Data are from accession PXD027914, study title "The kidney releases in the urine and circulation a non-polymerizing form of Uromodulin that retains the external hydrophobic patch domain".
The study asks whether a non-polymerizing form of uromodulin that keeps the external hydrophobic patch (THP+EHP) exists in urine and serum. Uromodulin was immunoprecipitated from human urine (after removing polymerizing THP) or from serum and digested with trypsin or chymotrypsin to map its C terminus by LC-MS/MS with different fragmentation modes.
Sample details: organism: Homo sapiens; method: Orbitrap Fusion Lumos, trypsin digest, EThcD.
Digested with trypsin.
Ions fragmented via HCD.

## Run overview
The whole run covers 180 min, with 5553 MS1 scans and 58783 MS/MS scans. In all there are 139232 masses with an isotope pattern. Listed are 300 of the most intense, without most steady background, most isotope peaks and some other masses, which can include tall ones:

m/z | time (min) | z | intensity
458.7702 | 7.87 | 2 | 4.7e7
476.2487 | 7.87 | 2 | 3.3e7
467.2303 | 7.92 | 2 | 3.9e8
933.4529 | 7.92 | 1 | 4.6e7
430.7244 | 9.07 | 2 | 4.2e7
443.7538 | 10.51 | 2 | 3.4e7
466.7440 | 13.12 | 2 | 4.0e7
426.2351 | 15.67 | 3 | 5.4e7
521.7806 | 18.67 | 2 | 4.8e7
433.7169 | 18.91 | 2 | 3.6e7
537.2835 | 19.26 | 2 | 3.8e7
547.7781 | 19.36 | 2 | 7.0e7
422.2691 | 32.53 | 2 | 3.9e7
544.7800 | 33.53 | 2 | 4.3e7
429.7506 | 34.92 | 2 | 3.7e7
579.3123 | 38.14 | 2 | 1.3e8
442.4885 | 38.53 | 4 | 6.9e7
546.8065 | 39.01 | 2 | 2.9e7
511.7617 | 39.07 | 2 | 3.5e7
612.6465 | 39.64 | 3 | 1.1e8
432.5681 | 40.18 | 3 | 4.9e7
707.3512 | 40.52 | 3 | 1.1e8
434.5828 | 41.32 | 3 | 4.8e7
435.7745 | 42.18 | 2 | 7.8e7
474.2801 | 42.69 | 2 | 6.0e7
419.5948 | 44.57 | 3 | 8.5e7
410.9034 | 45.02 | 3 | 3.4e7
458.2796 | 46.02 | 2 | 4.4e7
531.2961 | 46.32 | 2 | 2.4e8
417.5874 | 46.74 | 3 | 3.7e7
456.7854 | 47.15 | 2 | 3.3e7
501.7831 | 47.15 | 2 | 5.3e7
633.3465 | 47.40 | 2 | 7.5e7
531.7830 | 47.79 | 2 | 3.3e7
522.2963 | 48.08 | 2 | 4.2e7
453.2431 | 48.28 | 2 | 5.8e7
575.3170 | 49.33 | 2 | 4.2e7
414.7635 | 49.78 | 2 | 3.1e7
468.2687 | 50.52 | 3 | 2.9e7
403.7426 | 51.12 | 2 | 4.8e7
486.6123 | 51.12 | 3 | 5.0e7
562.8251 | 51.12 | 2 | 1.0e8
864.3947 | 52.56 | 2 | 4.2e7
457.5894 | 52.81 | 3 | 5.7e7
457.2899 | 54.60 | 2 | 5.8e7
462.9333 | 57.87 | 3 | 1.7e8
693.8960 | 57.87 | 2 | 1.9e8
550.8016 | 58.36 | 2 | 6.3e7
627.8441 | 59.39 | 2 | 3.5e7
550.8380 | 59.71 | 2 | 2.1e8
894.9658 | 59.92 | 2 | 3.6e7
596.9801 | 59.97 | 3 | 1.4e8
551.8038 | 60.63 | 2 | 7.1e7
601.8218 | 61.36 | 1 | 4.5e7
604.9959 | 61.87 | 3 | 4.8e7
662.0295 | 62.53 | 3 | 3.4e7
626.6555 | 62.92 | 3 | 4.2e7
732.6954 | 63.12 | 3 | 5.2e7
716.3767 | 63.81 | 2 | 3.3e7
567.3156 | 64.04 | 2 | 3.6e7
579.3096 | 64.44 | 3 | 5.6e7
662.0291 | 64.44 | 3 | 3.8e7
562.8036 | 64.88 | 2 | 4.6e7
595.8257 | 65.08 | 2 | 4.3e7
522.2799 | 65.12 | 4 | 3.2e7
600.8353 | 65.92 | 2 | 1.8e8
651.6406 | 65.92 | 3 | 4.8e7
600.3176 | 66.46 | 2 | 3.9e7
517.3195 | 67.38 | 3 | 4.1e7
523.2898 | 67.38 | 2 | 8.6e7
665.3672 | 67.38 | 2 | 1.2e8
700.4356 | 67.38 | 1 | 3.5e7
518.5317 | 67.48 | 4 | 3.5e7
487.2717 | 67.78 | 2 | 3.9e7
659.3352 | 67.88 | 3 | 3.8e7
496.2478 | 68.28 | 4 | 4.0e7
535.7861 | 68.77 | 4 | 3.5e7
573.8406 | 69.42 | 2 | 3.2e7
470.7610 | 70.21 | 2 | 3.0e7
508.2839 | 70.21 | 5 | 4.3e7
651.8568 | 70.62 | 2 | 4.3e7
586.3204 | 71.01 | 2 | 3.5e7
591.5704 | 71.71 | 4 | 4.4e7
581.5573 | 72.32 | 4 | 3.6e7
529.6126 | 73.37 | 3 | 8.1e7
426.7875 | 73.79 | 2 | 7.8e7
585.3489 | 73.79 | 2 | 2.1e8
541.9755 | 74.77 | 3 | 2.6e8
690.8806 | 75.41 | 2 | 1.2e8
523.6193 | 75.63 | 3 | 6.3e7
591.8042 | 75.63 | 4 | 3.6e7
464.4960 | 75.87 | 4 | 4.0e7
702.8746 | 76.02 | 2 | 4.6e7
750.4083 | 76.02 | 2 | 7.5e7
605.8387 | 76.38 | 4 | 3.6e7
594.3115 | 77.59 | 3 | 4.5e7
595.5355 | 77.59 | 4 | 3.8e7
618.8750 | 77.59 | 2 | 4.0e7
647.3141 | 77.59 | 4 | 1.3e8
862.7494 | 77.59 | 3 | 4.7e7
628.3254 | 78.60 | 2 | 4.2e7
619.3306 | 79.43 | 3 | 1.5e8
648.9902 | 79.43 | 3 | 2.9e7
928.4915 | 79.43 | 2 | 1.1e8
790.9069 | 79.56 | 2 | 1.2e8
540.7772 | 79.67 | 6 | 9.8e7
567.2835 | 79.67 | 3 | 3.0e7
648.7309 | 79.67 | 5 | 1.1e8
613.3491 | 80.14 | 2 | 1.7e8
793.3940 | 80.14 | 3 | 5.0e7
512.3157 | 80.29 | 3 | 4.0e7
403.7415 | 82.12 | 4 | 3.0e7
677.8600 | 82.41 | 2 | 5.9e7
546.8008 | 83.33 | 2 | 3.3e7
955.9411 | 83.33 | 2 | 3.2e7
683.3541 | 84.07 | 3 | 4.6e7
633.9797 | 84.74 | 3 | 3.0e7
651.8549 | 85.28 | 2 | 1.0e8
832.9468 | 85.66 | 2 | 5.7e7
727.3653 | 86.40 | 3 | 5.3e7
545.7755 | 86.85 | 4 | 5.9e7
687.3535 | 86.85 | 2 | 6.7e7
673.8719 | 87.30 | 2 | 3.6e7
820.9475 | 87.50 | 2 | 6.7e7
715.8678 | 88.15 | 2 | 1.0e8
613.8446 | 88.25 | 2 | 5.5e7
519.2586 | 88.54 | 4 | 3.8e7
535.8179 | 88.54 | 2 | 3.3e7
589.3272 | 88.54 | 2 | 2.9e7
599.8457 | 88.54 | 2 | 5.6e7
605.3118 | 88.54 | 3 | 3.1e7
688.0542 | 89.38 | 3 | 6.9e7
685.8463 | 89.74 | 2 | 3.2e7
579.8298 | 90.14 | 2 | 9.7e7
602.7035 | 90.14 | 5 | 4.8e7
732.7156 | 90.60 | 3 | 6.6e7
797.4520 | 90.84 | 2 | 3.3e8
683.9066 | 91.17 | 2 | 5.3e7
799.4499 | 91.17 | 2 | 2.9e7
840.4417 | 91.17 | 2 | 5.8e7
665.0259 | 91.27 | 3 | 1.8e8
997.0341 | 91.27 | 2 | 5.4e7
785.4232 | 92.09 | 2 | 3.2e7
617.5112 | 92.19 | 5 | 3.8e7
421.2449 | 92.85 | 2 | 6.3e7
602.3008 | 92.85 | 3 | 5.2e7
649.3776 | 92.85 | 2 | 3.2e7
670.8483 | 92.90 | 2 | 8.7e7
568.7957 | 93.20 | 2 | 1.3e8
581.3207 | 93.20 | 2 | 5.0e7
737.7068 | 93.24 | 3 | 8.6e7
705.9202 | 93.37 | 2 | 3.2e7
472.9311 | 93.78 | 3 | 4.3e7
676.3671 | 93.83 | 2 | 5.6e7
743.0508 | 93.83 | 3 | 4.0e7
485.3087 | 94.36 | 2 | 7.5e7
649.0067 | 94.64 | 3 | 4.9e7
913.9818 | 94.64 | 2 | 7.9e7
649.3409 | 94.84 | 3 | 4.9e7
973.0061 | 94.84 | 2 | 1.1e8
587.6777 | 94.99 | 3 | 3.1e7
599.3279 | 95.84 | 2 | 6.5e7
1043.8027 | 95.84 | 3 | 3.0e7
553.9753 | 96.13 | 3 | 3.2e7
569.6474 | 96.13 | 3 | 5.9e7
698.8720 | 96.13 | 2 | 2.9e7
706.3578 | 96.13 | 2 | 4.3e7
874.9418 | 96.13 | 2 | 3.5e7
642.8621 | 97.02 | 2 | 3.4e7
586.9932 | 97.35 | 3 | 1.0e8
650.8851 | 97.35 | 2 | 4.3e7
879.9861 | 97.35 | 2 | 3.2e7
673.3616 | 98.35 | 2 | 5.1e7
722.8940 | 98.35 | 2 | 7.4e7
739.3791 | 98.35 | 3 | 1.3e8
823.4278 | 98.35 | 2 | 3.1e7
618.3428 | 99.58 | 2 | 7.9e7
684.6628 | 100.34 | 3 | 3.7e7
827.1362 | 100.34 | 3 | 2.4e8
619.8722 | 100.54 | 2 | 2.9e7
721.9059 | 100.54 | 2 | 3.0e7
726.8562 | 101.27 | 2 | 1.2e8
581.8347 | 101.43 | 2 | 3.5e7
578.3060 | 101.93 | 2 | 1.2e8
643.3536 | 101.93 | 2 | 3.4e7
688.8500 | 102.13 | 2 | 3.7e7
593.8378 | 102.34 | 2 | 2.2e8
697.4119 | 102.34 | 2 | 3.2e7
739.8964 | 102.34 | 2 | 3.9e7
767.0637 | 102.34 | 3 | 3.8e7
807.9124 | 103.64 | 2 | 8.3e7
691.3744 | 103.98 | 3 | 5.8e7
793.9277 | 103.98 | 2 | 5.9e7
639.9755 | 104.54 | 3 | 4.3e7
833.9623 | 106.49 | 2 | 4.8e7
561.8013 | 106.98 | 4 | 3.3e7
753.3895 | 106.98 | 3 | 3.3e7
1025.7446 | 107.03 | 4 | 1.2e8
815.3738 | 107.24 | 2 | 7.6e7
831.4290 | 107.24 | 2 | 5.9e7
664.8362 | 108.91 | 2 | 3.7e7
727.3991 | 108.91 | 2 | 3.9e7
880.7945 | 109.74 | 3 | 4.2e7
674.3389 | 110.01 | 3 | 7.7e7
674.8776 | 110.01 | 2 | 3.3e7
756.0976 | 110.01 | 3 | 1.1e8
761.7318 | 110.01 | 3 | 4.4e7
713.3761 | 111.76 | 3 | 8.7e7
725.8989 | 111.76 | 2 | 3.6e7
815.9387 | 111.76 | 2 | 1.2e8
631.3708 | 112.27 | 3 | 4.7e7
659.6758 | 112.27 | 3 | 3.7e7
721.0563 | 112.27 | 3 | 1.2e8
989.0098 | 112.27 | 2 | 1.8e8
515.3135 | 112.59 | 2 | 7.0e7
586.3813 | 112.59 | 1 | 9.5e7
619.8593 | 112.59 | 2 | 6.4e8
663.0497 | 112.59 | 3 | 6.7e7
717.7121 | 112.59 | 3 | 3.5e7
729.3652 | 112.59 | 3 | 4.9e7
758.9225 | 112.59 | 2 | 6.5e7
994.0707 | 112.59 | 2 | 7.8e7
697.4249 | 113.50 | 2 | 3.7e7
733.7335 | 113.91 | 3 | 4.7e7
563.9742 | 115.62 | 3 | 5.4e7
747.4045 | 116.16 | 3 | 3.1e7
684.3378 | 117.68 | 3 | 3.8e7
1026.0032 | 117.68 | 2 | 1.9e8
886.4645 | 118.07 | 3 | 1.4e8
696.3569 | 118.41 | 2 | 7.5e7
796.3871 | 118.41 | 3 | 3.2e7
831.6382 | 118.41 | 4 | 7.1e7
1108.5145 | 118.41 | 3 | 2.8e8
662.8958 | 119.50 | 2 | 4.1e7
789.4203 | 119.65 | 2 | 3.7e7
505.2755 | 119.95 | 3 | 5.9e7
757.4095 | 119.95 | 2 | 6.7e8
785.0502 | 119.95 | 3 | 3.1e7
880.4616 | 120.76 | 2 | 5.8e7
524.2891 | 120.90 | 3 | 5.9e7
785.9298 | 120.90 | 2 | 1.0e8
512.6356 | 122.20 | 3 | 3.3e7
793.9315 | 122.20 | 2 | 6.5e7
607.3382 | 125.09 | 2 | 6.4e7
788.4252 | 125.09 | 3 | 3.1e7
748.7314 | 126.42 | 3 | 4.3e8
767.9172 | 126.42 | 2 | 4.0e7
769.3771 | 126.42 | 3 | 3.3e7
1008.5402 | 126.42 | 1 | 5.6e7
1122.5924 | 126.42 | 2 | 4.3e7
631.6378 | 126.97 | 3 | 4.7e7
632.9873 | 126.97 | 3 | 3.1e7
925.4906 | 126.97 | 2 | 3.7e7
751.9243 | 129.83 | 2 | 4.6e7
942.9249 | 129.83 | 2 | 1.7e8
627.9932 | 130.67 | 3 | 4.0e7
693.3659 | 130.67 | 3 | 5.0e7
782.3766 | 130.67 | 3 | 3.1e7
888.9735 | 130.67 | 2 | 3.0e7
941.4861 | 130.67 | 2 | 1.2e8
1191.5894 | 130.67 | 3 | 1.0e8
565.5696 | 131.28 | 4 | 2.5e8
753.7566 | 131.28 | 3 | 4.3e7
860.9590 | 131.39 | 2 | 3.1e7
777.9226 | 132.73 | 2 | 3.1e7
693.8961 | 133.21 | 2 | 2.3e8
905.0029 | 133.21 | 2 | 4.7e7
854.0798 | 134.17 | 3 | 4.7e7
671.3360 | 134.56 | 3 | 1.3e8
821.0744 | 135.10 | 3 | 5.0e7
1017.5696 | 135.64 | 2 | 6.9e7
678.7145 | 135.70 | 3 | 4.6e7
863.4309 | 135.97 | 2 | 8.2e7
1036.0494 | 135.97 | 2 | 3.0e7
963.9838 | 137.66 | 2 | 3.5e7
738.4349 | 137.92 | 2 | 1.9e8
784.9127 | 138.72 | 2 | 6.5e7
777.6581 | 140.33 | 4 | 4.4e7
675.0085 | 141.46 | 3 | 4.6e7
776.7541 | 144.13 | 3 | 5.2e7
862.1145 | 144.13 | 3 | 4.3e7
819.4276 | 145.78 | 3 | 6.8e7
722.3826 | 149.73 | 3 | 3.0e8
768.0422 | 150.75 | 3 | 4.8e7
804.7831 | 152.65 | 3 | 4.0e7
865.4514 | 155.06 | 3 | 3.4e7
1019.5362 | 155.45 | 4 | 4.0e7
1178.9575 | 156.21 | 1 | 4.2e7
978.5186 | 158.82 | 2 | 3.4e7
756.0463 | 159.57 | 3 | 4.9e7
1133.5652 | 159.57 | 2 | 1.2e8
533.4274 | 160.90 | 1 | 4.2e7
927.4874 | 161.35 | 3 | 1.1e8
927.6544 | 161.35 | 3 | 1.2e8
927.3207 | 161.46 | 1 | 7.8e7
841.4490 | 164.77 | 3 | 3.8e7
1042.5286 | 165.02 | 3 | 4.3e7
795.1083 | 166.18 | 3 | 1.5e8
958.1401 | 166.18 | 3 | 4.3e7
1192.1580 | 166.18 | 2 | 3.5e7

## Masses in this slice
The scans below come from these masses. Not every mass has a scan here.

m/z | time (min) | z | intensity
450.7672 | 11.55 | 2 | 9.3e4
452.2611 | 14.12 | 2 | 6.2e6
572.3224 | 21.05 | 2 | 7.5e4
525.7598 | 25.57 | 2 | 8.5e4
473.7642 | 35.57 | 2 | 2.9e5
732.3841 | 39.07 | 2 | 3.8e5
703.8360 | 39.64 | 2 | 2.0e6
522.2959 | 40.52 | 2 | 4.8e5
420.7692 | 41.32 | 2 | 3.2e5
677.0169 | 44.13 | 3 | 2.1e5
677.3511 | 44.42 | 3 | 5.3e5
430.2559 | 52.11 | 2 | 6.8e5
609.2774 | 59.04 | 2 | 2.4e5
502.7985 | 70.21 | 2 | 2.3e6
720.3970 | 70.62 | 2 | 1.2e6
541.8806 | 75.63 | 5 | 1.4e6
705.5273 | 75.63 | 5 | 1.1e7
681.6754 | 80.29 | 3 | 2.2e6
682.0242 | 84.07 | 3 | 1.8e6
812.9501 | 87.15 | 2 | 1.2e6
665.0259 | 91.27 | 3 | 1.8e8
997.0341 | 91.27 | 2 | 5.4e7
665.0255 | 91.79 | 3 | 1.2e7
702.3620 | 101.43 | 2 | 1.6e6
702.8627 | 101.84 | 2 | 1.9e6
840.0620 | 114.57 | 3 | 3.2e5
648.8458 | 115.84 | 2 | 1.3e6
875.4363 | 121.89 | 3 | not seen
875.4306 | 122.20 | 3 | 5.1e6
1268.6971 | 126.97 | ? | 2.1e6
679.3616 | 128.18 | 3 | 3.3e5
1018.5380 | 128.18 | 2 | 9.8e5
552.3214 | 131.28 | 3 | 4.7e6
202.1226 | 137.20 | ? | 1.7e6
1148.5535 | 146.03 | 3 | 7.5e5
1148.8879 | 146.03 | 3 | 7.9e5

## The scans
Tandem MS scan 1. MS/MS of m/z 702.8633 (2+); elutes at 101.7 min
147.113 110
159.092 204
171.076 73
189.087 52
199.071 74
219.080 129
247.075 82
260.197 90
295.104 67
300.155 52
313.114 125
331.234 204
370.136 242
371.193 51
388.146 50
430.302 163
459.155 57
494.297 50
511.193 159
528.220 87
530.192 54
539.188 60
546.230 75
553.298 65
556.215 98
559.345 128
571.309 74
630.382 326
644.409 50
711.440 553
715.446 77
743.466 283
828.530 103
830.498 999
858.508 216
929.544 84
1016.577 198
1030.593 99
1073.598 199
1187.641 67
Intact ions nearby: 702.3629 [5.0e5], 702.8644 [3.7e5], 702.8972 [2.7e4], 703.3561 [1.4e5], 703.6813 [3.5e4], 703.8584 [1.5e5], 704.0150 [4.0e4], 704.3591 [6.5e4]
Leading candidate: ESNGWSLAEVALK selected as M+1
Assignment confidence: almost certain
Assigned peaks:
147.113 → y1
260.197 → y2
331.234 → y3
430.302 → y4
559.345 → y5
630.382 → y6
743.466 → y7
830.498 → y8
1016.577 → y9
1073.598 → y10
1187.641 → y11
388.146 → b4
199.071 → b2-H2O
313.114 → b3-H2O
370.136 → b4-H2O
556.215 → b5-H2O
189.087 → a2
300.155 → int(AEV)
371.193 → int(AEVA)
159.092 → imm W

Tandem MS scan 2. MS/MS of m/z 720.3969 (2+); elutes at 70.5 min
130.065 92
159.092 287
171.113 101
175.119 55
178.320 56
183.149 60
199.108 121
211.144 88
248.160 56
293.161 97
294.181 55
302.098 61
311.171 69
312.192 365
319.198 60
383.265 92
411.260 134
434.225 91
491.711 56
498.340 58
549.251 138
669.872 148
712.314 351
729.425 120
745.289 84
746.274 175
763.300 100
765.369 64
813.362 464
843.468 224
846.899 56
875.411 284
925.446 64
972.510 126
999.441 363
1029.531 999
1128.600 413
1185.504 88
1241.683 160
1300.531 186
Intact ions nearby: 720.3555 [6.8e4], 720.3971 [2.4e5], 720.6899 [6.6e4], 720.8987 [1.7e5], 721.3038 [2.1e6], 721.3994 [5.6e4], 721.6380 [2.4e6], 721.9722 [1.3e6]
Leading candidate: TPLVGENGSSPLLR
Assignment confidence: almost certain
Assigned peaks:
175.119 → y1
498.340 → y4
729.425 → y7
843.468 → y8
972.510 → y9
1029.531 → y10
1128.600 → y11
1241.683 → y12
669.872 → y13(2+)
199.108 → b2
312.192 → b3
411.260 → b4
294.181 → b3-H2O
171.113 → a2
383.265 → a4
183.149 → int(PL-CO)
211.144 → int(PL)
Likely interfering peptide: QYANDNGVDGEWTYDDATK/3 at m/z 721.30, with y2 248.160, y3 319.198, y4 434.225, y5 549.251, y6 712.314, b7 763.300, y7 813.362, y8 999.441, y10 1185.504, y11 1300.531

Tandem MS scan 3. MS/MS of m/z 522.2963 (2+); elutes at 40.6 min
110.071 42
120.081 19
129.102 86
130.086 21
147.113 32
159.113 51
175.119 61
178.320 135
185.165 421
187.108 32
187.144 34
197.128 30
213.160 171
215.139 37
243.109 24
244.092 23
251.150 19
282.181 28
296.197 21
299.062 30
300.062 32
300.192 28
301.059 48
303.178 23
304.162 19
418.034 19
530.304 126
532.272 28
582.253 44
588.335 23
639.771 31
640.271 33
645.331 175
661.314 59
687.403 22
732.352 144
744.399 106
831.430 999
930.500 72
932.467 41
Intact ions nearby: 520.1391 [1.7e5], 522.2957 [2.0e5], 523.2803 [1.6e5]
Leading candidate: LVSVDNIQR
Assignment confidence: almost certain
Assigned peaks:
175.119 → y1
303.178 → y2
530.304 → y4
645.331 → y5
744.399 → y6
831.430 → y7
930.500 → y8
213.160 → b2
300.192 → b3
282.181 → b3-H2O
185.165 → a2
159.113 → int(VS-CO)
187.108 → int(VS)
Likely interfering peptide: LTVAEVEER/2 at m/z 523.28, with b2 215.139, y2 304.162, y4 532.272, y5 661.314, y6 732.352, y8 932.467

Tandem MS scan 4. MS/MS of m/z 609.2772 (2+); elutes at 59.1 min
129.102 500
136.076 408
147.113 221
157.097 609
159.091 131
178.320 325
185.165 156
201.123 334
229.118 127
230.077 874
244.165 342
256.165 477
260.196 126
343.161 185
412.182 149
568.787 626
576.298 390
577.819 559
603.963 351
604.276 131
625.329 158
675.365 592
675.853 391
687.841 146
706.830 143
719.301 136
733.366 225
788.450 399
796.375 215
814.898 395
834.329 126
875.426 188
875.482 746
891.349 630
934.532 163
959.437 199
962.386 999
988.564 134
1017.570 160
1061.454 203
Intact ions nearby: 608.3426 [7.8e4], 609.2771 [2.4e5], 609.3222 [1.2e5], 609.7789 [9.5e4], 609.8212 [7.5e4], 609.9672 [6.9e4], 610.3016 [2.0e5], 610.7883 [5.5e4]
Leading candidate: [Carbamyl]-LVAGDDAC[Carbamidomethyl]EPK
Assignment confidence: highly likely
Assigned peaks:
147.113 → y1
244.165 → y2
604.276 → y5
719.301 → y6
834.329 → y7
891.349 → y8
962.386 → y9
1061.454 → y10
157.097 → b1
256.165 → b2
129.102 → a1
343.161 → int(VAGD)

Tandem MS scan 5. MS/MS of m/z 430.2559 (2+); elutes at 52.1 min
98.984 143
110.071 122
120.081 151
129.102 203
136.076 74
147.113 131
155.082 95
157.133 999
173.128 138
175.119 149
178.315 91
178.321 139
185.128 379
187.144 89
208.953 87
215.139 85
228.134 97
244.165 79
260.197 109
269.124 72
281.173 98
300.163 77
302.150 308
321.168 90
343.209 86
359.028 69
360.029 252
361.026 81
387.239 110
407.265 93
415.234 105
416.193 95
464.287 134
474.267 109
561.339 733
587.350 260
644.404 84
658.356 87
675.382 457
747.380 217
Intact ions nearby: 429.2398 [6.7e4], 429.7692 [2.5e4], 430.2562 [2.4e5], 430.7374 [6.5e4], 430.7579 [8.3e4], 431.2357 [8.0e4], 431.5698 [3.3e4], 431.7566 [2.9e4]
Leading candidate: ALNPGFLK
Assignment confidence: almost certain
Assigned peaks:
147.113 → y1
260.197 → y2
407.265 → y3
464.287 → y4
561.339 → y5
281.173 → y5(2+)
675.382 → y6
185.128 → b2
129.102 → y1-H2O
658.356 → y6-NH3
157.133 → a2
155.082 → int(PG)
228.134 → int(LN)
269.124 → int(NPG)
302.150 → int(PGF)
415.234 → int(PGFL)
416.193 → int(NPGF)
120.081 → imm F

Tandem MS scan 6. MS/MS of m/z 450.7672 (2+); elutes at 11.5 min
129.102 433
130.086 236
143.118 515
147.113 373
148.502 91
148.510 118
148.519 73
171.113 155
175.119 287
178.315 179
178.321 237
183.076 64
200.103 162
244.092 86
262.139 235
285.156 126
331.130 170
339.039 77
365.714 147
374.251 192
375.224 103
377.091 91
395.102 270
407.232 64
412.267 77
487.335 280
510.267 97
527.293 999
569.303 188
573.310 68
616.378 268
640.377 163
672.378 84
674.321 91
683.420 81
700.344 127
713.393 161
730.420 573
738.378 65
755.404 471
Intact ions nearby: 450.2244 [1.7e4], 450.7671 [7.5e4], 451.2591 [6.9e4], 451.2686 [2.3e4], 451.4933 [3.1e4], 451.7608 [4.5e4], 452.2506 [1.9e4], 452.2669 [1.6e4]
Leading candidate: GLNEIAKR
Assignment confidence: more likely than not
Assigned peaks:
175.119 → y1
374.251 → y3
487.335 → y4
616.378 → y5
730.420 → y6
365.714 → y6(2+)
171.113 → b2
285.156 → b3
713.393 → y6-NH3
143.118 → a2

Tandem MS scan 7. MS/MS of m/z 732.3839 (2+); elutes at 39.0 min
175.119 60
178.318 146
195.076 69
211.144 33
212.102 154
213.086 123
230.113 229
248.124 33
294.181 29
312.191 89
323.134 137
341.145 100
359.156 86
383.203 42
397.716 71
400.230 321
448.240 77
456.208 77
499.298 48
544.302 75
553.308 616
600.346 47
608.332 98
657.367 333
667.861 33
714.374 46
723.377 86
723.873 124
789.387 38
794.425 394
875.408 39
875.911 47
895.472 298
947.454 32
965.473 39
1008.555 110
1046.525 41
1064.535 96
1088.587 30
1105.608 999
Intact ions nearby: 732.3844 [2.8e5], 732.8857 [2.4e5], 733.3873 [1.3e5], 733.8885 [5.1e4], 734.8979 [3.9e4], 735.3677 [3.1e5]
Leading candidate: [Acetyl]-STQPLTHGTVPQR
Assignment confidence: almost certain
Assigned peaks:
175.119 → y1
400.230 → y3
499.298 → y4
600.346 → y5
657.367 → y6
794.425 → y7
397.716 → y7(2+)
895.472 → y8
448.240 → y8(2+)
1008.555 → y9
1105.608 → y10
553.308 → y10(2+)
667.861 → y12(2+)
359.156 → b3
456.208 → b4
965.473 → b9
1064.535 → b10
383.203 → y3-NH3
1088.587 → y10-NH3
544.302 → y10-H2O(2+)
608.332 → y11-H2O(2+)
213.086 → b2-H2O
341.145 → b3-H2O
789.387 → b7-H2O
947.454 → b9-H2O
1046.525 → b10-H2O
723.377 → precursor-H2O(2+)
723.873 → precursor-NH3(2+)
211.144 → int(PL)
212.102 → int(TQ-H2O)
230.113 → int(TQ)
294.181 → int(PLT-H2O)
312.191 → int(PLT)

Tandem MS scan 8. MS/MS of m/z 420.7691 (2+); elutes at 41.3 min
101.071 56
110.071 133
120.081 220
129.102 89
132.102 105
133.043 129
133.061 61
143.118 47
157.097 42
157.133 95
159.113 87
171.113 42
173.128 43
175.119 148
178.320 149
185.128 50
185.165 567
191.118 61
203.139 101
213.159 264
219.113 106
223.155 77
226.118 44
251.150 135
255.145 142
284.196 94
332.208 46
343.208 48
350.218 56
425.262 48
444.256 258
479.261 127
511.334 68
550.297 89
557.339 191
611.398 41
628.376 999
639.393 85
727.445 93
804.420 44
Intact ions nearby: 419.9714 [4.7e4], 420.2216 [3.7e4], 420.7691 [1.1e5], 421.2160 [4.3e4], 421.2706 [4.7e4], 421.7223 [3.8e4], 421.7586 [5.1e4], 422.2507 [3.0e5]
Leading candidate: LVALTAPR
Assignment confidence: almost certain
Assigned peaks:
175.119 → y1
343.208 → y3
444.256 → y4
557.339 → y5
628.376 → y6
727.445 → y7
213.159 → b2
284.196 → b3
255.145 → y2-NH3
185.165 → a2
143.118 → int(VA-CO)
157.133 → int(AL-CO)
171.113 → int(VA)
185.128 → int(AL)

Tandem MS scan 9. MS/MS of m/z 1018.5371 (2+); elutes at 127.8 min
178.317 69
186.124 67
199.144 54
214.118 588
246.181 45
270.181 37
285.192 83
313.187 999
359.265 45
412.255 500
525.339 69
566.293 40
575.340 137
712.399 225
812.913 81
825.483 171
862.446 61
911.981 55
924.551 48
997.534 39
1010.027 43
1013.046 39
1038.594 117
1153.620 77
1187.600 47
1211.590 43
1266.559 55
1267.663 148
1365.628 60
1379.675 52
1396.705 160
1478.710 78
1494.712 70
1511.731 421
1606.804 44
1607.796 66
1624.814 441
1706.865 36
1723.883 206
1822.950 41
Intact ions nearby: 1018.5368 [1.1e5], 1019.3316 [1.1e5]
Leading candidate: [Carbamyl]-AVVVLDENDNVLHSELVK
Assignment confidence: highly likely
Assigned peaks:
246.181 → y2
359.265 → y3
575.340 → y5
712.399 → y6
825.483 → y7
924.551 → y8
1038.594 → y9
1153.620 → y10
1267.663 → y11
1396.705 → y12
1511.731 → y13
1624.814 → y14
812.913 → y14(2+)
1723.883 → y15
862.446 → y15(2+)
1822.950 → y16
911.981 → y16(2+)
214.118 → b2
313.187 → b3
412.255 → b4
525.339 → b5
1211.590 → b11
1379.675 → y12-NH3
1494.712 → y13-NH3
1606.804 → y14-H2O
1607.796 → y14-NH3
1706.865 → y15-NH3
186.124 → a2
285.192 → a3
1010.027 → precursor-NH3(2+)
199.144 → int(VV)

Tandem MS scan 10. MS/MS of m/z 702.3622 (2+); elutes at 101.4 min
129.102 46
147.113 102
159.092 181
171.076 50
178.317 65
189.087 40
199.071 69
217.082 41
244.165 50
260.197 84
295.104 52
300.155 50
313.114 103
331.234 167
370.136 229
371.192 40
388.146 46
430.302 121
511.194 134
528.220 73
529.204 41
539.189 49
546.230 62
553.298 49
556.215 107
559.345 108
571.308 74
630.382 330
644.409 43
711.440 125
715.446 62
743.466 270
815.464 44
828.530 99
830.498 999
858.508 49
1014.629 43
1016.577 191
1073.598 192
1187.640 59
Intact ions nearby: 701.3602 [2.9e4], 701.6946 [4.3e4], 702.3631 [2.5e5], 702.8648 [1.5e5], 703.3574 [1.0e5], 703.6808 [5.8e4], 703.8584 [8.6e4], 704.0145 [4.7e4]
Leading candidate: ESNGWSLAEVALK
Assignment confidence: almost certain
Assigned peaks:
147.113 → y1
260.197 → y2
331.234 → y3
430.302 → y4
559.345 → y5
630.382 → y6
743.466 → y7
830.498 → y8
1016.577 → y9
1073.598 → y10
1187.640 → y11
217.082 → b2
388.146 → b4
129.102 → y1-H2O
199.071 → b2-H2O
313.114 → b3-H2O
370.136 → b4-H2O
556.215 → b5-H2O
189.087 → a2
300.155 → int(AEV)
371.192 → int(AEVA)
159.092 → imm W

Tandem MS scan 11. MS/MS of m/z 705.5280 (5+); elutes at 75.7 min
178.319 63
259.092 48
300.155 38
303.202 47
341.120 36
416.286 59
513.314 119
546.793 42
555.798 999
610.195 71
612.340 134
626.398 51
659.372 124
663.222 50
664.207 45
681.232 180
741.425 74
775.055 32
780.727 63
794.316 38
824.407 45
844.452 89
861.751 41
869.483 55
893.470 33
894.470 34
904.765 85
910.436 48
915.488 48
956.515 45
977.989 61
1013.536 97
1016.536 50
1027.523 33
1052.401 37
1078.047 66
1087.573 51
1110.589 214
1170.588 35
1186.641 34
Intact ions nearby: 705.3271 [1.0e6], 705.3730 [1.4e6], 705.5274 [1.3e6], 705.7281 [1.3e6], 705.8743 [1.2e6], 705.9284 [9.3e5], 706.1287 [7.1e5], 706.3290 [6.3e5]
Leading candidate: TSM[Oxidation]C[Carbamidomethyl]NALEEMGQTVEVHHHEVATAGQNEIGVK selected as M+1
Assignment confidence: highly likely
Assigned peaks:
303.202 → y3
416.286 → y4
659.372 → y6
844.452 → y8
915.488 → y9
1016.536 → y10
1087.573 → y11
1186.641 → y12
977.989 → y18(2+)
1027.523 → y19(2+)
1078.047 → y20(2+)
1170.588 → y22(2+)
780.727 → y22(3+)
824.407 → y23(3+)
910.436 → y25(3+)
610.195 → b5
681.232 → b6
794.316 → b7
1052.401 → b9
663.222 → b6-H2O
664.207 → b6-NH3
300.155 → int(EVA)

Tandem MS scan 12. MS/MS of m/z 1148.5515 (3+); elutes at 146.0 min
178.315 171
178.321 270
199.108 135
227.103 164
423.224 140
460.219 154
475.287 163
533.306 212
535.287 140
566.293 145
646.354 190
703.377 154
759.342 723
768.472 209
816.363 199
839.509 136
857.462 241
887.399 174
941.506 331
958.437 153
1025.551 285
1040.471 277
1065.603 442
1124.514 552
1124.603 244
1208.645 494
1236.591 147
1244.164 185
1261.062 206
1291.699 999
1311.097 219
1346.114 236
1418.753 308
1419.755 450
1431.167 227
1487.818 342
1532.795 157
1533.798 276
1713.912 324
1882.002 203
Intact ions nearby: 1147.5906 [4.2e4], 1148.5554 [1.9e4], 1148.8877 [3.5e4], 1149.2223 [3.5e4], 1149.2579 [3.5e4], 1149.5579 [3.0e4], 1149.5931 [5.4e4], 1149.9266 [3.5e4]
Leading candidate: GLINNAGLAVGTDPAPKC[Carbamidomethyl]DLDDWETMVDTNIK
Assignment confidence: about even
Assigned peaks:
475.287 → y4
1236.591 → y10
1040.471 → y17(2+)
1124.514 → y19(2+)
1261.062 → y22(2+)
1346.114 → y24(2+)
1431.167 → y26(2+)
566.293 → b6-NH3

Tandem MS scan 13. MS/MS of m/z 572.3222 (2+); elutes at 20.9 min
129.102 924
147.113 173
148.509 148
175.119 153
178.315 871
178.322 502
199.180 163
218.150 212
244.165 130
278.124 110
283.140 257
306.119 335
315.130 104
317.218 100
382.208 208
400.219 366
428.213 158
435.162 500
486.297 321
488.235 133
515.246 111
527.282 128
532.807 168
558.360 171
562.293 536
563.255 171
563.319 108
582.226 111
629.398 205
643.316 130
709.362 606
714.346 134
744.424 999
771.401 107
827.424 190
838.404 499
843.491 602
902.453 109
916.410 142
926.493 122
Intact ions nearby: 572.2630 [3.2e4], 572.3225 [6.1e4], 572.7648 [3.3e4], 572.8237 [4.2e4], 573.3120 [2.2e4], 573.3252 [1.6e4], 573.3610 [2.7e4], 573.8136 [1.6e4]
Leading candidate: GDKVDAGAIVAK
Assignment confidence: almost certain
Assigned peaks:
147.113 → y1
218.150 → y2
317.218 → y3
558.360 → y6
629.398 → y7
744.424 → y8
843.491 → y9
486.297 → y10(2+)
400.219 → b4
515.246 → b5
714.346 → b8
827.424 → b9
926.493 → b10
129.102 → y1-H2O
283.140 → b3-H2O
382.208 → b4-H2O
563.319 → precursor-H2O(2+)
315.130 → int(DAGA)

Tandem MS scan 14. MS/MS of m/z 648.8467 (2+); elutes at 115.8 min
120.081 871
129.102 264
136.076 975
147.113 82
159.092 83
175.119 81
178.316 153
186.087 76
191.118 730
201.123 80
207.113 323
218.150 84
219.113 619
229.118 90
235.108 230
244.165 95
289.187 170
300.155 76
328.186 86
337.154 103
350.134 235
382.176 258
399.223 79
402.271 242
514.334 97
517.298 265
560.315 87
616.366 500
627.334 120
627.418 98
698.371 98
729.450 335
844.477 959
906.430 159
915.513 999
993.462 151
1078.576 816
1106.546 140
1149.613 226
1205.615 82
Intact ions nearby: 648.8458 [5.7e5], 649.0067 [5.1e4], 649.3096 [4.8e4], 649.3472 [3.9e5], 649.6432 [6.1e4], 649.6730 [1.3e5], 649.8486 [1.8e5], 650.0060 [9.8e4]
Leading candidate: FAYADIVDLAAK
Assignment confidence: almost certain
Assigned peaks:
147.113 → y1
218.150 → y2
289.187 → y3
402.271 → y4
517.298 → y5
616.366 → y6
729.450 → y7
844.477 → y8
915.513 → y9
1078.576 → y10
1149.613 → y11
219.113 → b2
382.176 → b3
129.102 → y1-H2O
201.123 → y2-NH3
191.118 → a2
207.113 → int(AY-CO)
229.118 → int(DI)
235.108 → int(AY)
300.155 → int(ADI)
328.186 → int(DIV)
350.134 → int(YAD)
399.223 → int(ADIV)
120.081 → imm F
136.076 → imm Y
Likely interfering peptide: GQGGLLDVVLSPDFKEDR/3 at m/z 649.01, with y1 175.119, b2 186.087, y7 906.430, y8 993.462, y9 1106.546, y10 1205.615

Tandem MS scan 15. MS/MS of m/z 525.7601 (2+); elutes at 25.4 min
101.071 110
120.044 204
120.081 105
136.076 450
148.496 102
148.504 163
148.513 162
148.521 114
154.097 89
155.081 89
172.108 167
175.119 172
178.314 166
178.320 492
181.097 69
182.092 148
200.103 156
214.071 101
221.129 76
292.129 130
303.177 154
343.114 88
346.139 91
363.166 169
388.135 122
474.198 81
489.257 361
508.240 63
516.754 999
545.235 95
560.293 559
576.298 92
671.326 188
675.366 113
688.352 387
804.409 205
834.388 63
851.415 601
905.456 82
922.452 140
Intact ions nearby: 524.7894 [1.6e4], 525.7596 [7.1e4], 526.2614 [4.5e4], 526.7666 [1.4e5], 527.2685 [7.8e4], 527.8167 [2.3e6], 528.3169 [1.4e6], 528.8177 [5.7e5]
Leading candidate: QAYQAWQR
Assignment confidence: almost certain
Assigned peaks:
175.119 → y1
303.177 → y2
489.257 → y3
560.293 → y4
688.352 → y5
851.415 → y6
922.452 → y7
200.103 → b2
363.166 → b3
671.326 → y5-NH3
834.388 → y6-NH3
182.092 → b2-H2O
346.139 → b3-NH3
474.198 → b4-NH3
545.235 → b5-NH3
101.071 → a1
172.108 → a2
516.754 → precursor-H2O(2+)
292.129 → int(YQ)
136.076 → imm Y

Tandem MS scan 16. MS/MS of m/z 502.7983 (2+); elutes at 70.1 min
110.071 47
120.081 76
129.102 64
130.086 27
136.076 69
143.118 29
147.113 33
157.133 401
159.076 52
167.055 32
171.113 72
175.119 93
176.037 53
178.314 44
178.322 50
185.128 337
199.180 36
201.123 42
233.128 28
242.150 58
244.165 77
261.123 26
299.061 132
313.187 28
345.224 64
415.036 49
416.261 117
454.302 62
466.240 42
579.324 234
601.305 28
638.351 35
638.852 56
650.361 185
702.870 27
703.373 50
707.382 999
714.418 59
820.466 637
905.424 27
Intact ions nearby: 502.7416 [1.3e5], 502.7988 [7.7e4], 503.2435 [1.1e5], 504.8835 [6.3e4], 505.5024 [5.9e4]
Leading candidate: ALLGAYAGLR
Assignment confidence: almost certain
Assigned peaks:
175.119 → y1
345.224 → y3
416.261 → y4
579.324 → y5
650.361 → y6
707.382 → y7
820.466 → y8
185.128 → b2
157.133 → a2
143.118 → int(LG-CO)
171.113 → int(LG)
242.150 → int(LGA)
136.076 → imm Y

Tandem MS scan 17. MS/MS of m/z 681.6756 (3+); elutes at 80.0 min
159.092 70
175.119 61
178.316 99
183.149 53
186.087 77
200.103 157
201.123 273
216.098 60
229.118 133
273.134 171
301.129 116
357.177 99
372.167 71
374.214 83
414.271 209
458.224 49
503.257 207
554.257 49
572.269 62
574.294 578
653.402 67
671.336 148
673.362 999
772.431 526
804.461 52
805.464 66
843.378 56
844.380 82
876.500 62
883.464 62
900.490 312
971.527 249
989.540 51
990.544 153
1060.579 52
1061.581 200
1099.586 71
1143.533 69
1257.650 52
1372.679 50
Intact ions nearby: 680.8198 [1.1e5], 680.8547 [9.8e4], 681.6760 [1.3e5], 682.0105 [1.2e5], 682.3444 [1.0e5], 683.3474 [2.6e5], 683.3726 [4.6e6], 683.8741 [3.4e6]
Leading candidate: DLQTNVDSAQAQVVAEQAR
Assignment confidence: almost certain
Assigned peaks:
175.119 → y1
374.214 → y3
503.257 → y4
574.294 → y5
673.362 → y6
772.431 → y7
900.490 → y8
971.527 → y9
1099.586 → y10
1257.650 → y12
1372.679 → y13
229.118 → b2
357.177 → b3
458.224 → b4
572.269 → b5
671.336 → b6
1143.533 → b11
883.464 → y8-NH3
554.257 → b5-H2O
201.123 → a2
200.103 → int(AQ)
216.098 → int(TN)
Likely interfering peptide: NWANAYNIPAVK/2 at m/z 680.85, with b2 301.129, b3 372.167, y4 414.271, y7 804.461, y9 989.540, y10 1060.579

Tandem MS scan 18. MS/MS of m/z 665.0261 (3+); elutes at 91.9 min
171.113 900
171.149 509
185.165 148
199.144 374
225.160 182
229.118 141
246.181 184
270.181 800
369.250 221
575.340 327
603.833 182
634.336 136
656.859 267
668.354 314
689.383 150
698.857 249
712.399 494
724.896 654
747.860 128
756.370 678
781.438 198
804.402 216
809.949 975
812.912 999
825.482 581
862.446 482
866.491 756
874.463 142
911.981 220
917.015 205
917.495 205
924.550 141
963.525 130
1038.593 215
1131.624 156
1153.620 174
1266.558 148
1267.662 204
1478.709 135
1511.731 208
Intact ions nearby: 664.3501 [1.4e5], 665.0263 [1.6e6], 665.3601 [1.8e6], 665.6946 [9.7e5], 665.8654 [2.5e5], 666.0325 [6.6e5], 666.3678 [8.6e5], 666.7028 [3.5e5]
Compared with scan 9, this peptide measures about 43.00 Da lighter. Recurring here: that scan's y8, y9, y10, y11, y13, y14(2+), y15(2+) and y16(2+). Shifted by that mass: scan 9's b2 to 171.113, b3 to 270.181, b4 to 369.250.
Leading candidate: AVVVLDENDNVLHSELVK
Assignment confidence: almost certain
Assigned peaks:
246.181 → y2
575.340 → y5
712.399 → y6
825.482 → y7
924.550 → y8
1038.593 → y9
1153.620 → y10
1267.662 → y11
634.336 → y11(2+)
698.857 → y12(2+)
1511.731 → y13
756.370 → y13(2+)
812.912 → y14(2+)
862.446 → y15(2+)
911.981 → y16(2+)
171.113 → b2
270.181 → b3
369.250 → b4
747.860 → y13-NH3(2+)
804.402 → y14-NH3(2+)
171.149 → int(VV-CO)
199.144 → int(VV)
229.118 → int(LD)

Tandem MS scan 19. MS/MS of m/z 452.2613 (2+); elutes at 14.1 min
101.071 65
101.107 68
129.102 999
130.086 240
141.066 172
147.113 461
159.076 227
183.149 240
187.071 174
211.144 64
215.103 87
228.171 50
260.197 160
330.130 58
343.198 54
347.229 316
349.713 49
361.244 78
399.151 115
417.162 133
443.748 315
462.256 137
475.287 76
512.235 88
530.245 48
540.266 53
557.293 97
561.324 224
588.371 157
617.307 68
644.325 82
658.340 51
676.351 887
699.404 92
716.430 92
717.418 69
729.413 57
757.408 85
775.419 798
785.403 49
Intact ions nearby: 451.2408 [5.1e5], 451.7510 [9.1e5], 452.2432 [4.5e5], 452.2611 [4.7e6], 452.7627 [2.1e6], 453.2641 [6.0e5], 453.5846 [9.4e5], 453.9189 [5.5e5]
Leading candidate: KVDVDSLK
Assignment confidence: almost certain
Assigned peaks:
147.113 → y1
260.197 → y2
347.229 → y3
462.256 → y4
561.324 → y5
676.351 → y6
775.419 → y7
228.171 → b2
343.198 → b3
557.293 → b5
644.325 → b6
757.408 → b7
129.102 → y1-H2O
130.086 → y1-NH3
658.340 → y6-H2O
211.144 → b2-NH3
540.266 → b5-NH3
101.107 → a1
729.413 → a7
443.748 → precursor-NH3(2+)
215.103 → int(VD)
330.130 → int(DVD)
417.162 → int(DVDS)

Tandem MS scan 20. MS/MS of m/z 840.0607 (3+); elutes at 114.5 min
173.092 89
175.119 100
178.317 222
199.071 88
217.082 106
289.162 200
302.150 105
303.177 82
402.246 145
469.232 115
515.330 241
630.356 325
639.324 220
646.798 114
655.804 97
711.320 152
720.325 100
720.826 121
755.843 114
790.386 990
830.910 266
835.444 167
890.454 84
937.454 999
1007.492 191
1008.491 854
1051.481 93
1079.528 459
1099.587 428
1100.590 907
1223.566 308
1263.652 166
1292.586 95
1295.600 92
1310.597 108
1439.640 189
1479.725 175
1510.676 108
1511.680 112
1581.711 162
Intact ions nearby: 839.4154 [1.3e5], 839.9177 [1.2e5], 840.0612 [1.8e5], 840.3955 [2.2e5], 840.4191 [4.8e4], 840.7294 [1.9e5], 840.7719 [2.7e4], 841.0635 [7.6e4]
Leading candidate: ATFYRPVGDTDSEAAFC[Carbamidomethyl]DLLNR
Assignment confidence: almost certain
Assigned peaks:
175.119 → y1
289.162 → y2
402.246 → y3
515.330 → y4
630.356 → y5
790.386 → y6
937.454 → y7
469.232 → y7(2+)
1008.491 → y8
1079.528 → y9
1295.600 → y11
1511.680 → y13
173.092 → b2
639.324 → b5
835.444 → b7
1007.492 → b9
1223.566 → b11
1310.597 → b12
655.804 → b12(2+)
1439.640 → b13
720.325 → b13(2+)
1510.676 → b14
755.843 → b14(2+)
1581.711 → b15
302.150 → b3-H2O
1292.586 → b12-H2O
646.798 → b12-H2O(2+)
711.320 → b13-H2O(2+)
199.071 → int(DT-H2O)
217.082 → int(DT)
720.826 → b13(2+)+i

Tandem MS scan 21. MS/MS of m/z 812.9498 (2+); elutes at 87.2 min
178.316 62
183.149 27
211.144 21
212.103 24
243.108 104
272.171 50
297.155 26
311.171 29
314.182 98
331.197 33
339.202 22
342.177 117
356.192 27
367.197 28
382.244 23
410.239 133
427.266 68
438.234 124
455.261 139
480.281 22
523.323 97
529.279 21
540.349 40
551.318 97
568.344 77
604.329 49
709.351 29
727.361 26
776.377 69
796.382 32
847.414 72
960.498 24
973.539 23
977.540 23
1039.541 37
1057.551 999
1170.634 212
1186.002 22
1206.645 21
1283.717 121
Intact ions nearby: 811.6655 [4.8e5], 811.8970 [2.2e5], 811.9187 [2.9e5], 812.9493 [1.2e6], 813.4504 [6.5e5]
Leading candidate: AGNVLLPIAGDSSVSPK
Assignment confidence: almost certain
Assigned peaks:
331.197 → y3
604.329 → y6
776.377 → y8
847.414 → y9
960.498 → y10
1057.551 → y11
529.279 → y11(2+)
1170.634 → y12
1283.717 → y13
243.108 → b3
342.177 → b4
455.261 → b5
568.344 → b6
1039.541 → y11-H2O
438.234 → b5-NH3
551.318 → b6-NH3
314.182 → a4
427.266 → a5
540.349 → a6
183.149 → int(LP-CO)
211.144 → int(LP)
339.202 → int(PIAG)

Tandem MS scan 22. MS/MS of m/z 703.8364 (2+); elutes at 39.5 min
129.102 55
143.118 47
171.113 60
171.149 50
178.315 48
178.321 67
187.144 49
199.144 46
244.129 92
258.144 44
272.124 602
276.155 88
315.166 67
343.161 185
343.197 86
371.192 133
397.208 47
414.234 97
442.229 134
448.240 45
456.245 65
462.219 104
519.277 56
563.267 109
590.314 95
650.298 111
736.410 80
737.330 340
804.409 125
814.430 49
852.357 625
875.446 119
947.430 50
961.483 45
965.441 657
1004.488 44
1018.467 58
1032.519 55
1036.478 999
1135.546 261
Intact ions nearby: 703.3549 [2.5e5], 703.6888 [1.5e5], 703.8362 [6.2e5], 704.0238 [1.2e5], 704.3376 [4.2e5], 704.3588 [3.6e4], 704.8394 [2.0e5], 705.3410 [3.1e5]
Leading candidate: GDVVALDSSTGEEK
Assignment confidence: almost certain
Assigned peaks:
276.155 → y2
462.219 → y4
563.267 → y5
650.298 → y6
737.330 → y7
852.357 → y8
965.441 → y9
1036.478 → y10
1135.546 → y11
272.124 → b3
371.192 → b4
442.229 → b5
129.102 → y1-H2O
258.144 → y2-H2O
947.430 → y9-H2O
1018.467 → y10-H2O
244.129 → a3
343.197 → a4
414.234 → a5
143.118 → int(VA-CO)
171.113 → int(VA)
171.149 → int(VV-CO)
199.144 → int(VV)

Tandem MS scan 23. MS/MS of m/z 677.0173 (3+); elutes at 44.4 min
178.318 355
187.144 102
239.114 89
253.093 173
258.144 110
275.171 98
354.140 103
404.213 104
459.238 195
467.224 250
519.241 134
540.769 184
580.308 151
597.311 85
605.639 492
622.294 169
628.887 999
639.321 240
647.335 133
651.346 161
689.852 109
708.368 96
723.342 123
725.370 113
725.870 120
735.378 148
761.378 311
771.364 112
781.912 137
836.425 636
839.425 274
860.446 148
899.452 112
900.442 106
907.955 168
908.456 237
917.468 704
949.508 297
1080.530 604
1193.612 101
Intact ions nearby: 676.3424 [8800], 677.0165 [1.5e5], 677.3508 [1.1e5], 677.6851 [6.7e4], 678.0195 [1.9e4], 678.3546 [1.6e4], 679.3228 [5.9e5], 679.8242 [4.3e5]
Leading candidate: ITHDIAGQLYGVNKDEQK
Assignment confidence: almost certain
Assigned peaks:
275.171 → y2
404.213 → y3
519.241 → y4
647.335 → y5
761.378 → y6
860.446 → y7
917.468 → y8
459.238 → y8(2+)
1080.530 → y9
540.769 → y9(2+)
1193.612 → y10
597.311 → y10(2+)
689.852 → y12(2+)
725.370 → y13(2+)
781.912 → y14(2+)
839.425 → y15(2+)
907.955 → y16(2+)
605.639 → y16(3+)
639.321 → y17(3+)
467.224 → b4
580.308 → b5
651.346 → b6
708.368 → b7
836.425 → b8
949.508 → b9
258.144 → y2-NH3
899.452 → y8-H2O
900.442 → y8-NH3
187.144 → a2
239.114 → int(TH)
253.093 → int(HD)
354.140 → int(THD)
725.870 → y13(2+)+i
908.456 → y16(2+)+i

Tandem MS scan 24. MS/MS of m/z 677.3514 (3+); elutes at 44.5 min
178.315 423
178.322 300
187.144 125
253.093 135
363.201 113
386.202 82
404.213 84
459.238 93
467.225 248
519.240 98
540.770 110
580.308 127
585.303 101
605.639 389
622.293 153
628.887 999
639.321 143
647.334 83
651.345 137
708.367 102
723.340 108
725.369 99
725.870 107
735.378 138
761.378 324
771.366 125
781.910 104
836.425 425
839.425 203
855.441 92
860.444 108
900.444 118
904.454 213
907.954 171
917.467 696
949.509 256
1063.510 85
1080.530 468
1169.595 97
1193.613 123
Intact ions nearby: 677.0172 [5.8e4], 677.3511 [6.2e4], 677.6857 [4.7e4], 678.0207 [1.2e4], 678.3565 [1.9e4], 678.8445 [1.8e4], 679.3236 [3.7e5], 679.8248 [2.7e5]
Leading candidate: ITHDIAGQLYGVNKDEQK selected as M+1
Assignment confidence: almost certain
Assigned peaks:
404.213 → y3
519.240 → y4
647.334 → y5
761.378 → y6
860.444 → y7
917.467 → y8
459.238 → y8(2+)
1080.530 → y9
540.770 → y9(2+)
1193.613 → y10
725.369 → y13(2+)
781.910 → y14(2+)
839.425 → y15(2+)
907.954 → y16(2+)
605.639 → y16(3+)
639.321 → y17(3+)
467.225 → b4
580.308 → b5
651.345 → b6
708.367 → b7
836.425 → b8
949.509 → b9
1169.595 → b11
585.303 → b11(2+)
386.202 → y3-H2O
900.444 → y8-NH3
1063.510 → y9-NH3
187.144 → a2
253.093 → int(HD)
725.870 → y13(2+)+i

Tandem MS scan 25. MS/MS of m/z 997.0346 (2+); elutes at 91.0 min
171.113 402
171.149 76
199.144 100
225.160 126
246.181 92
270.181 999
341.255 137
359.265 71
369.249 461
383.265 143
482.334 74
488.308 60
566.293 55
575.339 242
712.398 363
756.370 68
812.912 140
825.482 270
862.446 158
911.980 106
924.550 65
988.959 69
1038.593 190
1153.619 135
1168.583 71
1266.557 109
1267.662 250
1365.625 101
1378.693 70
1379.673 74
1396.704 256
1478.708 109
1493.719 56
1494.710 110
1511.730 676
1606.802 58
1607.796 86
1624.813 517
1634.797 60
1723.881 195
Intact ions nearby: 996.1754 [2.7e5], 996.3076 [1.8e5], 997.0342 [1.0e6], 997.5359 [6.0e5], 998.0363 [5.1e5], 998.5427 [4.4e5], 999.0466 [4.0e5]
Same neutral mass as scan 18, in a different charge state. Recurring here: that scan's y9, y10, y11, y13, y13(2+), y14(2+), y15(2+) and y16(2+).
Leading candidate: AVVVLDENDNVLHSELVK
Assignment confidence: almost certain
Assigned peaks:
246.181 → y2
359.265 → y3
488.308 → y4
575.339 → y5
712.398 → y6
825.482 → y7
924.550 → y8
1038.593 → y9
1153.619 → y10
1267.662 → y11
1396.704 → y12
1511.730 → y13
756.370 → y13(2+)
1624.813 → y14
812.912 → y14(2+)
1723.881 → y15
862.446 → y15(2+)
911.980 → y16(2+)
171.113 → b2
270.181 → b3
369.249 → b4
482.334 → b5
1168.583 → b11
1634.797 → b15
341.255 → y3-H2O
1378.693 → y12-H2O
1379.673 → y12-NH3
1493.719 → y13-H2O
1494.710 → y13-NH3
1606.802 → y14-H2O
1607.796 → y14-NH3
171.149 → int(VV-CO)
199.144 → int(VV)

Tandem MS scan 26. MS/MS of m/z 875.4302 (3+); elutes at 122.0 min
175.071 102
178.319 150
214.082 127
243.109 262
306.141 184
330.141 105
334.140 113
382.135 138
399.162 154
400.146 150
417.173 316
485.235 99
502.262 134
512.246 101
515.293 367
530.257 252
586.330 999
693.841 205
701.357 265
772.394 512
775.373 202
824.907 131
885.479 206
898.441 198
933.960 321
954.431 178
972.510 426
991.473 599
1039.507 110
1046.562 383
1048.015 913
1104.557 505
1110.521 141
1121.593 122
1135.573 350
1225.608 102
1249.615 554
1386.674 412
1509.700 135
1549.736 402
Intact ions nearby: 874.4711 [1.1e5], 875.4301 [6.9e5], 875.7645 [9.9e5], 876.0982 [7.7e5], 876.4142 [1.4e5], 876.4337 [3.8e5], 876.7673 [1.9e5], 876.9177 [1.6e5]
Leading candidate: SSGGQILDAFVYHNYSIADAPGSVR
Assignment confidence: almost certain
Assigned peaks:
515.293 → y5
586.330 → y6
701.357 → y7
772.394 → y8
885.479 → y9
972.510 → y10
1135.573 → y11
1249.615 → y12
1386.674 → y13
693.841 → y13(2+)
1549.736 → y14
775.373 → y14(2+)
824.907 → y15(2+)
898.441 → y16(2+)
933.960 → y17(2+)
991.473 → y18(2+)
1048.015 → y19(2+)
1104.557 → y20(2+)
175.071 → b2
417.173 → b5
530.257 → b6
1039.507 → y19-NH3(2+)
214.082 → b3-H2O
399.162 → b5-H2O
400.146 → b5-NH3
512.246 → b6-H2O
502.262 → a6
243.109 → int(GGQ)
330.141 → int(SGGQ)
334.140 → int(DAF)

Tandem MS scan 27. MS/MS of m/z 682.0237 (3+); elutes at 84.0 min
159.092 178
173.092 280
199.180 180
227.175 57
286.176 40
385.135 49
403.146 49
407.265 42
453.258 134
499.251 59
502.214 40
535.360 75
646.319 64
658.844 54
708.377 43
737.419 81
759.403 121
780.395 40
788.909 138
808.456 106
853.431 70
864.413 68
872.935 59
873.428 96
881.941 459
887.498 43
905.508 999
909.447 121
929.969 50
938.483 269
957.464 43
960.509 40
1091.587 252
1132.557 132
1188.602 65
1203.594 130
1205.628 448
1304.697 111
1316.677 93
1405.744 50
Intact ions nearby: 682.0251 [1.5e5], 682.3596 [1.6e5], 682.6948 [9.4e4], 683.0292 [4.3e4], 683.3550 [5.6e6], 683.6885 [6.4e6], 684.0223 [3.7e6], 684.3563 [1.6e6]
Leading candidate: LLDDTAVLAGDQADELRTK
Assignment confidence: highly likely
Assigned peaks:
960.509 → y8
1132.557 → y10
1203.594 → y11
1316.677 → y12
658.844 → y12(2+)
708.377 → y13(2+)
909.447 → y17(2+)
227.175 → b2
199.180 → a2

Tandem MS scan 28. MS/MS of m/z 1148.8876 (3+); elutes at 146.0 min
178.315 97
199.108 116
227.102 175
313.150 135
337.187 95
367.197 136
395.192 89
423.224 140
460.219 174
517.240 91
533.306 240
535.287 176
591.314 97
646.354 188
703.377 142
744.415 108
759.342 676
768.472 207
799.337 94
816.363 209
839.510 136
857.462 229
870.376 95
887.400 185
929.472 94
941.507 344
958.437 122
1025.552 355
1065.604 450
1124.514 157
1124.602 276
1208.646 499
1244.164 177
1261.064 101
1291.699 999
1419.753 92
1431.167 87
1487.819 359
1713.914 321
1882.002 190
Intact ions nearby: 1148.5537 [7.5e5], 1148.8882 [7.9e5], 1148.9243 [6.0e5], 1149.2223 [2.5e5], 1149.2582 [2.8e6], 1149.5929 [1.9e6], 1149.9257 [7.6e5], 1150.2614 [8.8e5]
Leading candidate: GLINNAGLAVGTDPAPKC[Carbamidomethyl]DLDDWETMVDTNIK selected as M+1
Assignment confidence: about even
Assigned peaks:
1124.514 → y19(2+)
1261.064 → y22(2+)
1431.167 → y26(2+)
517.240 → y9-NH3(2+)

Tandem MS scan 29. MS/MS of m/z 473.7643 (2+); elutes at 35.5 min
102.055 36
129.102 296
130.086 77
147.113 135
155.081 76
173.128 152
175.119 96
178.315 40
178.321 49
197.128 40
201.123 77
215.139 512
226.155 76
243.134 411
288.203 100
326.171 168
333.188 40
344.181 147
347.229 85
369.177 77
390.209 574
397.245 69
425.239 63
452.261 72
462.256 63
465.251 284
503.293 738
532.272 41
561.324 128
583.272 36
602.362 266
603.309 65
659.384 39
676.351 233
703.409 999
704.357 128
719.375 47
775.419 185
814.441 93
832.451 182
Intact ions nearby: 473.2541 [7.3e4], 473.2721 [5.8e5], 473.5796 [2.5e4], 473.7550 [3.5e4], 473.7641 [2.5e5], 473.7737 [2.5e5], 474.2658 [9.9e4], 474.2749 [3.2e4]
Compared with scan 19, this peptide measures about 43.01 Da heavier. The peaks in common include scan 19's y1, y3, y4, y5, y6 and y7.
Leading candidate: [Carbamyl]-KVDVDSLK
Assignment confidence: highly likely
Other contenders: K[Carbamyl]VDVDSLK - less likely
Positional isomers that this scan does not fully resolve.
Assigned peaks (best match):
147.113 → y1
347.229 → y3
462.256 → y4
561.324 → y5
676.351 → y6
775.419 → y7
129.102 → y1-H2O
130.086 → y1-NH3
369.177 → b3-NH3
583.272 → b5-NH3
465.251 → precursor-NH3(2+)

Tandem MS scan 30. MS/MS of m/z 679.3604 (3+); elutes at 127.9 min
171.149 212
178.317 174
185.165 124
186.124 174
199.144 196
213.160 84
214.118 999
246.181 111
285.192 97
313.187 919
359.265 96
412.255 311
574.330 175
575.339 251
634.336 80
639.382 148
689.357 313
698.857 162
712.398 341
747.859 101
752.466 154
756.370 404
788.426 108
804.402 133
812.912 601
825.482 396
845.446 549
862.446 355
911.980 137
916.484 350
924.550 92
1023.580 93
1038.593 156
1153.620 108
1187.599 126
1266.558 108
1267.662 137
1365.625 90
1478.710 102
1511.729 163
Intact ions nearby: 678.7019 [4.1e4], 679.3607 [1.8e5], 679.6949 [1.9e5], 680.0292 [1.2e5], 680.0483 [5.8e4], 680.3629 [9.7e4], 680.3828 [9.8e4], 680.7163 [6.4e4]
Same neutral mass as scan 9, in a different charge state and at about the same time. Shared peaks include that scan's y8, y9, y10, y11, y13, y14(2+), y15(2+) and y16(2+).
Leading candidate: [Carbamyl]-AVVVLDENDNVLHSELVK
Assignment confidence: more likely than not
Assigned peaks:
246.181 → y2
359.265 → y3
575.339 → y5
712.398 → y6
825.482 → y7
924.550 → y8
1038.593 → y9
1153.620 → y10
1267.662 → y11
634.336 → y11(2+)
698.857 → y12(2+)
1511.729 → y13
756.370 → y13(2+)
812.912 → y14(2+)
862.446 → y15(2+)
911.980 → y16(2+)
214.118 → b2
313.187 → b3
412.255 → b4
747.859 → y13-NH3(2+)
804.402 → y14-NH3(2+)
186.124 → a2
285.192 → a3
171.149 → int(VV-CO)
185.165 → int(VL-CO)
199.144 → int(VV)
213.160 → int(VL)

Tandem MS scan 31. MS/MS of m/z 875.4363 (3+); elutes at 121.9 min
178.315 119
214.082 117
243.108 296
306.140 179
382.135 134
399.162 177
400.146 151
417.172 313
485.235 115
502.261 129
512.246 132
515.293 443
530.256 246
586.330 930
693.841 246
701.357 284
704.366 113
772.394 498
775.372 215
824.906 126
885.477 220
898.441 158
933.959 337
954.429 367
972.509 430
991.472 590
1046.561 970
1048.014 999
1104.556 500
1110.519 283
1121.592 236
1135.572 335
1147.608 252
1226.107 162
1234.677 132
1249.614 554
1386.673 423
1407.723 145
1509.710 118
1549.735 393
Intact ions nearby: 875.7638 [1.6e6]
Same precursor as scan 26 and at about the same time. Recurring here: that scan's y14, y14(2+), y15(2+), y16(2+), y17(2+), y18(2+), y19(2+) and y20(2+).
Leading candidate: SSGGQILDAFVYHNYSIADAPGSVR
Assignment confidence: highly likely
Assigned peaks:
515.293 → y5
586.330 → y6
701.357 → y7
772.394 → y8
885.477 → y9
972.509 → y10
1135.572 → y11
1249.614 → y12
1386.673 → y13
693.841 → y13(2+)
1549.735 → y14
775.372 → y14(2+)
824.906 → y15(2+)
898.441 → y16(2+)
933.959 → y17(2+)
991.472 → y18(2+)
1048.014 → y19(2+)
1104.556 → y20(2+)
417.172 → b5
530.256 → b6
214.082 → b3-H2O
399.162 → b5-H2O
400.146 → b5-NH3
512.246 → b6-H2O
502.261 → a6
243.108 → int(GGQ)

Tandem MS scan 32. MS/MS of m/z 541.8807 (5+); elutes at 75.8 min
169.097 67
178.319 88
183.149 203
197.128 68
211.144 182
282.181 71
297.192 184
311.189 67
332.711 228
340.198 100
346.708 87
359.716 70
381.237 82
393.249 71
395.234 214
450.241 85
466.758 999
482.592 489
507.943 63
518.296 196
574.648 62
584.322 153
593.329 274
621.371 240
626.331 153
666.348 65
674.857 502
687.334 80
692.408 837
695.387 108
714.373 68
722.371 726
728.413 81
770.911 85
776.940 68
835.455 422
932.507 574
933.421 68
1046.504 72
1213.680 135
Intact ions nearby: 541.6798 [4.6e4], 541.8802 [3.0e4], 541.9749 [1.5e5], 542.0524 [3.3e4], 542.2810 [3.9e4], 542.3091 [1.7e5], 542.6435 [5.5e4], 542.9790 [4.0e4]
Leading candidate: GGVNFSHVFGSGLPPSASAHRPELAGR selected as M+1
Assignment confidence: about even
Assigned peaks:
626.331 → y12(2+)
674.857 → y13(2+)
450.241 → y13(3+)
482.592 → y14(3+)
666.348 → y13-NH3(2+)
714.373 → y14-H2O(2+)
770.911 → y15-H2O(2+)

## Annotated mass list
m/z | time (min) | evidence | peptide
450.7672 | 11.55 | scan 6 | GLNEIAKR (uncertain)
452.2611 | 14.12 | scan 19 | KVDVDSLK
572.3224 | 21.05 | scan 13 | GDKVDAGAIVAK
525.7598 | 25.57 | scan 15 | QAYQAWQR
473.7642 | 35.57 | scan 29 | [Carbamyl]-KVDVDSLK (site uncertain)
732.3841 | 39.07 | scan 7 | [Acetyl]-STQPLTHGTVPQR
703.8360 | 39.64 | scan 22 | GDVVALDSSTGEEK
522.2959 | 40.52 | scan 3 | LVSVDNIQR
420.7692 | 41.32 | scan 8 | LVALTAPR
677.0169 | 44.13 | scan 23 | ITHDIAGQLYGVNKDEQK
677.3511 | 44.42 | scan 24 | ITHDIAGQLYGVNKDEQK selected as M+1
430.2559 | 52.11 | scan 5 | ALNPGFLK
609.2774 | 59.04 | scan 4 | [Carbamyl]-LVAGDDAC[Carbamidomethyl]EPK
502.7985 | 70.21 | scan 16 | ALLGAYAGLR
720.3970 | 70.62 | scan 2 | TPLVGENGSSPLLR
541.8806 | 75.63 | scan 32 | GGVNFSHVFGSGLPPSASAHRPELAGR selected as M+1 (uncertain)
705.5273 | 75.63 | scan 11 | TSM[Oxidation]C[Carbamidomethyl]NALEEMGQTVEVHHHEVATAGQNEIGVK selected as M+1
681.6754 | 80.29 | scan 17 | DLQTNVDSAQAQVVAEQAR
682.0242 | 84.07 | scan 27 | LLDDTAVLAGDQADELRTK
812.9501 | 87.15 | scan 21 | AGNVLLPIAGDSSVSPK
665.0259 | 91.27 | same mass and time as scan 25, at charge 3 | AVVVLDENDNVLHSELVK
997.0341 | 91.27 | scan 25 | AVVVLDENDNVLHSELVK
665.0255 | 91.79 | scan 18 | AVVVLDENDNVLHSELVK
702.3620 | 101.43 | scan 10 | ESNGWSLAEVALK
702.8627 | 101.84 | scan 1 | ESNGWSLAEVALK selected as M+1
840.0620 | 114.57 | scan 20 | ATFYRPVGDTDSEAAFC[Carbamidomethyl]DLLNR
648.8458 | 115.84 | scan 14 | FAYADIVDLAAK
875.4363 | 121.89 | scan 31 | SSGGQILDAFVYHNYSIADAPGSVR
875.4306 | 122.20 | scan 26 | SSGGQILDAFVYHNYSIADAPGSVR
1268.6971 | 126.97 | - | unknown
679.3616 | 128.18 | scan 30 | [Carbamyl]-AVVVLDENDNVLHSELVK (uncertain)
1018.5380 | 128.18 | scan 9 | [Carbamyl]-AVVVLDENDNVLHSELVK
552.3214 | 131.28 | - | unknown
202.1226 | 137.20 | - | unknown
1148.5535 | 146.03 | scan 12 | GLINNAGLAVGTDPAPKC[Carbamidomethyl]DLDDWETMVDTNIK (uncertain)
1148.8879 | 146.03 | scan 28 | GLINNAGLAVGTDPAPKC[Carbamidomethyl]DLDDWETMVDTNIK selected as M+1 (uncertain)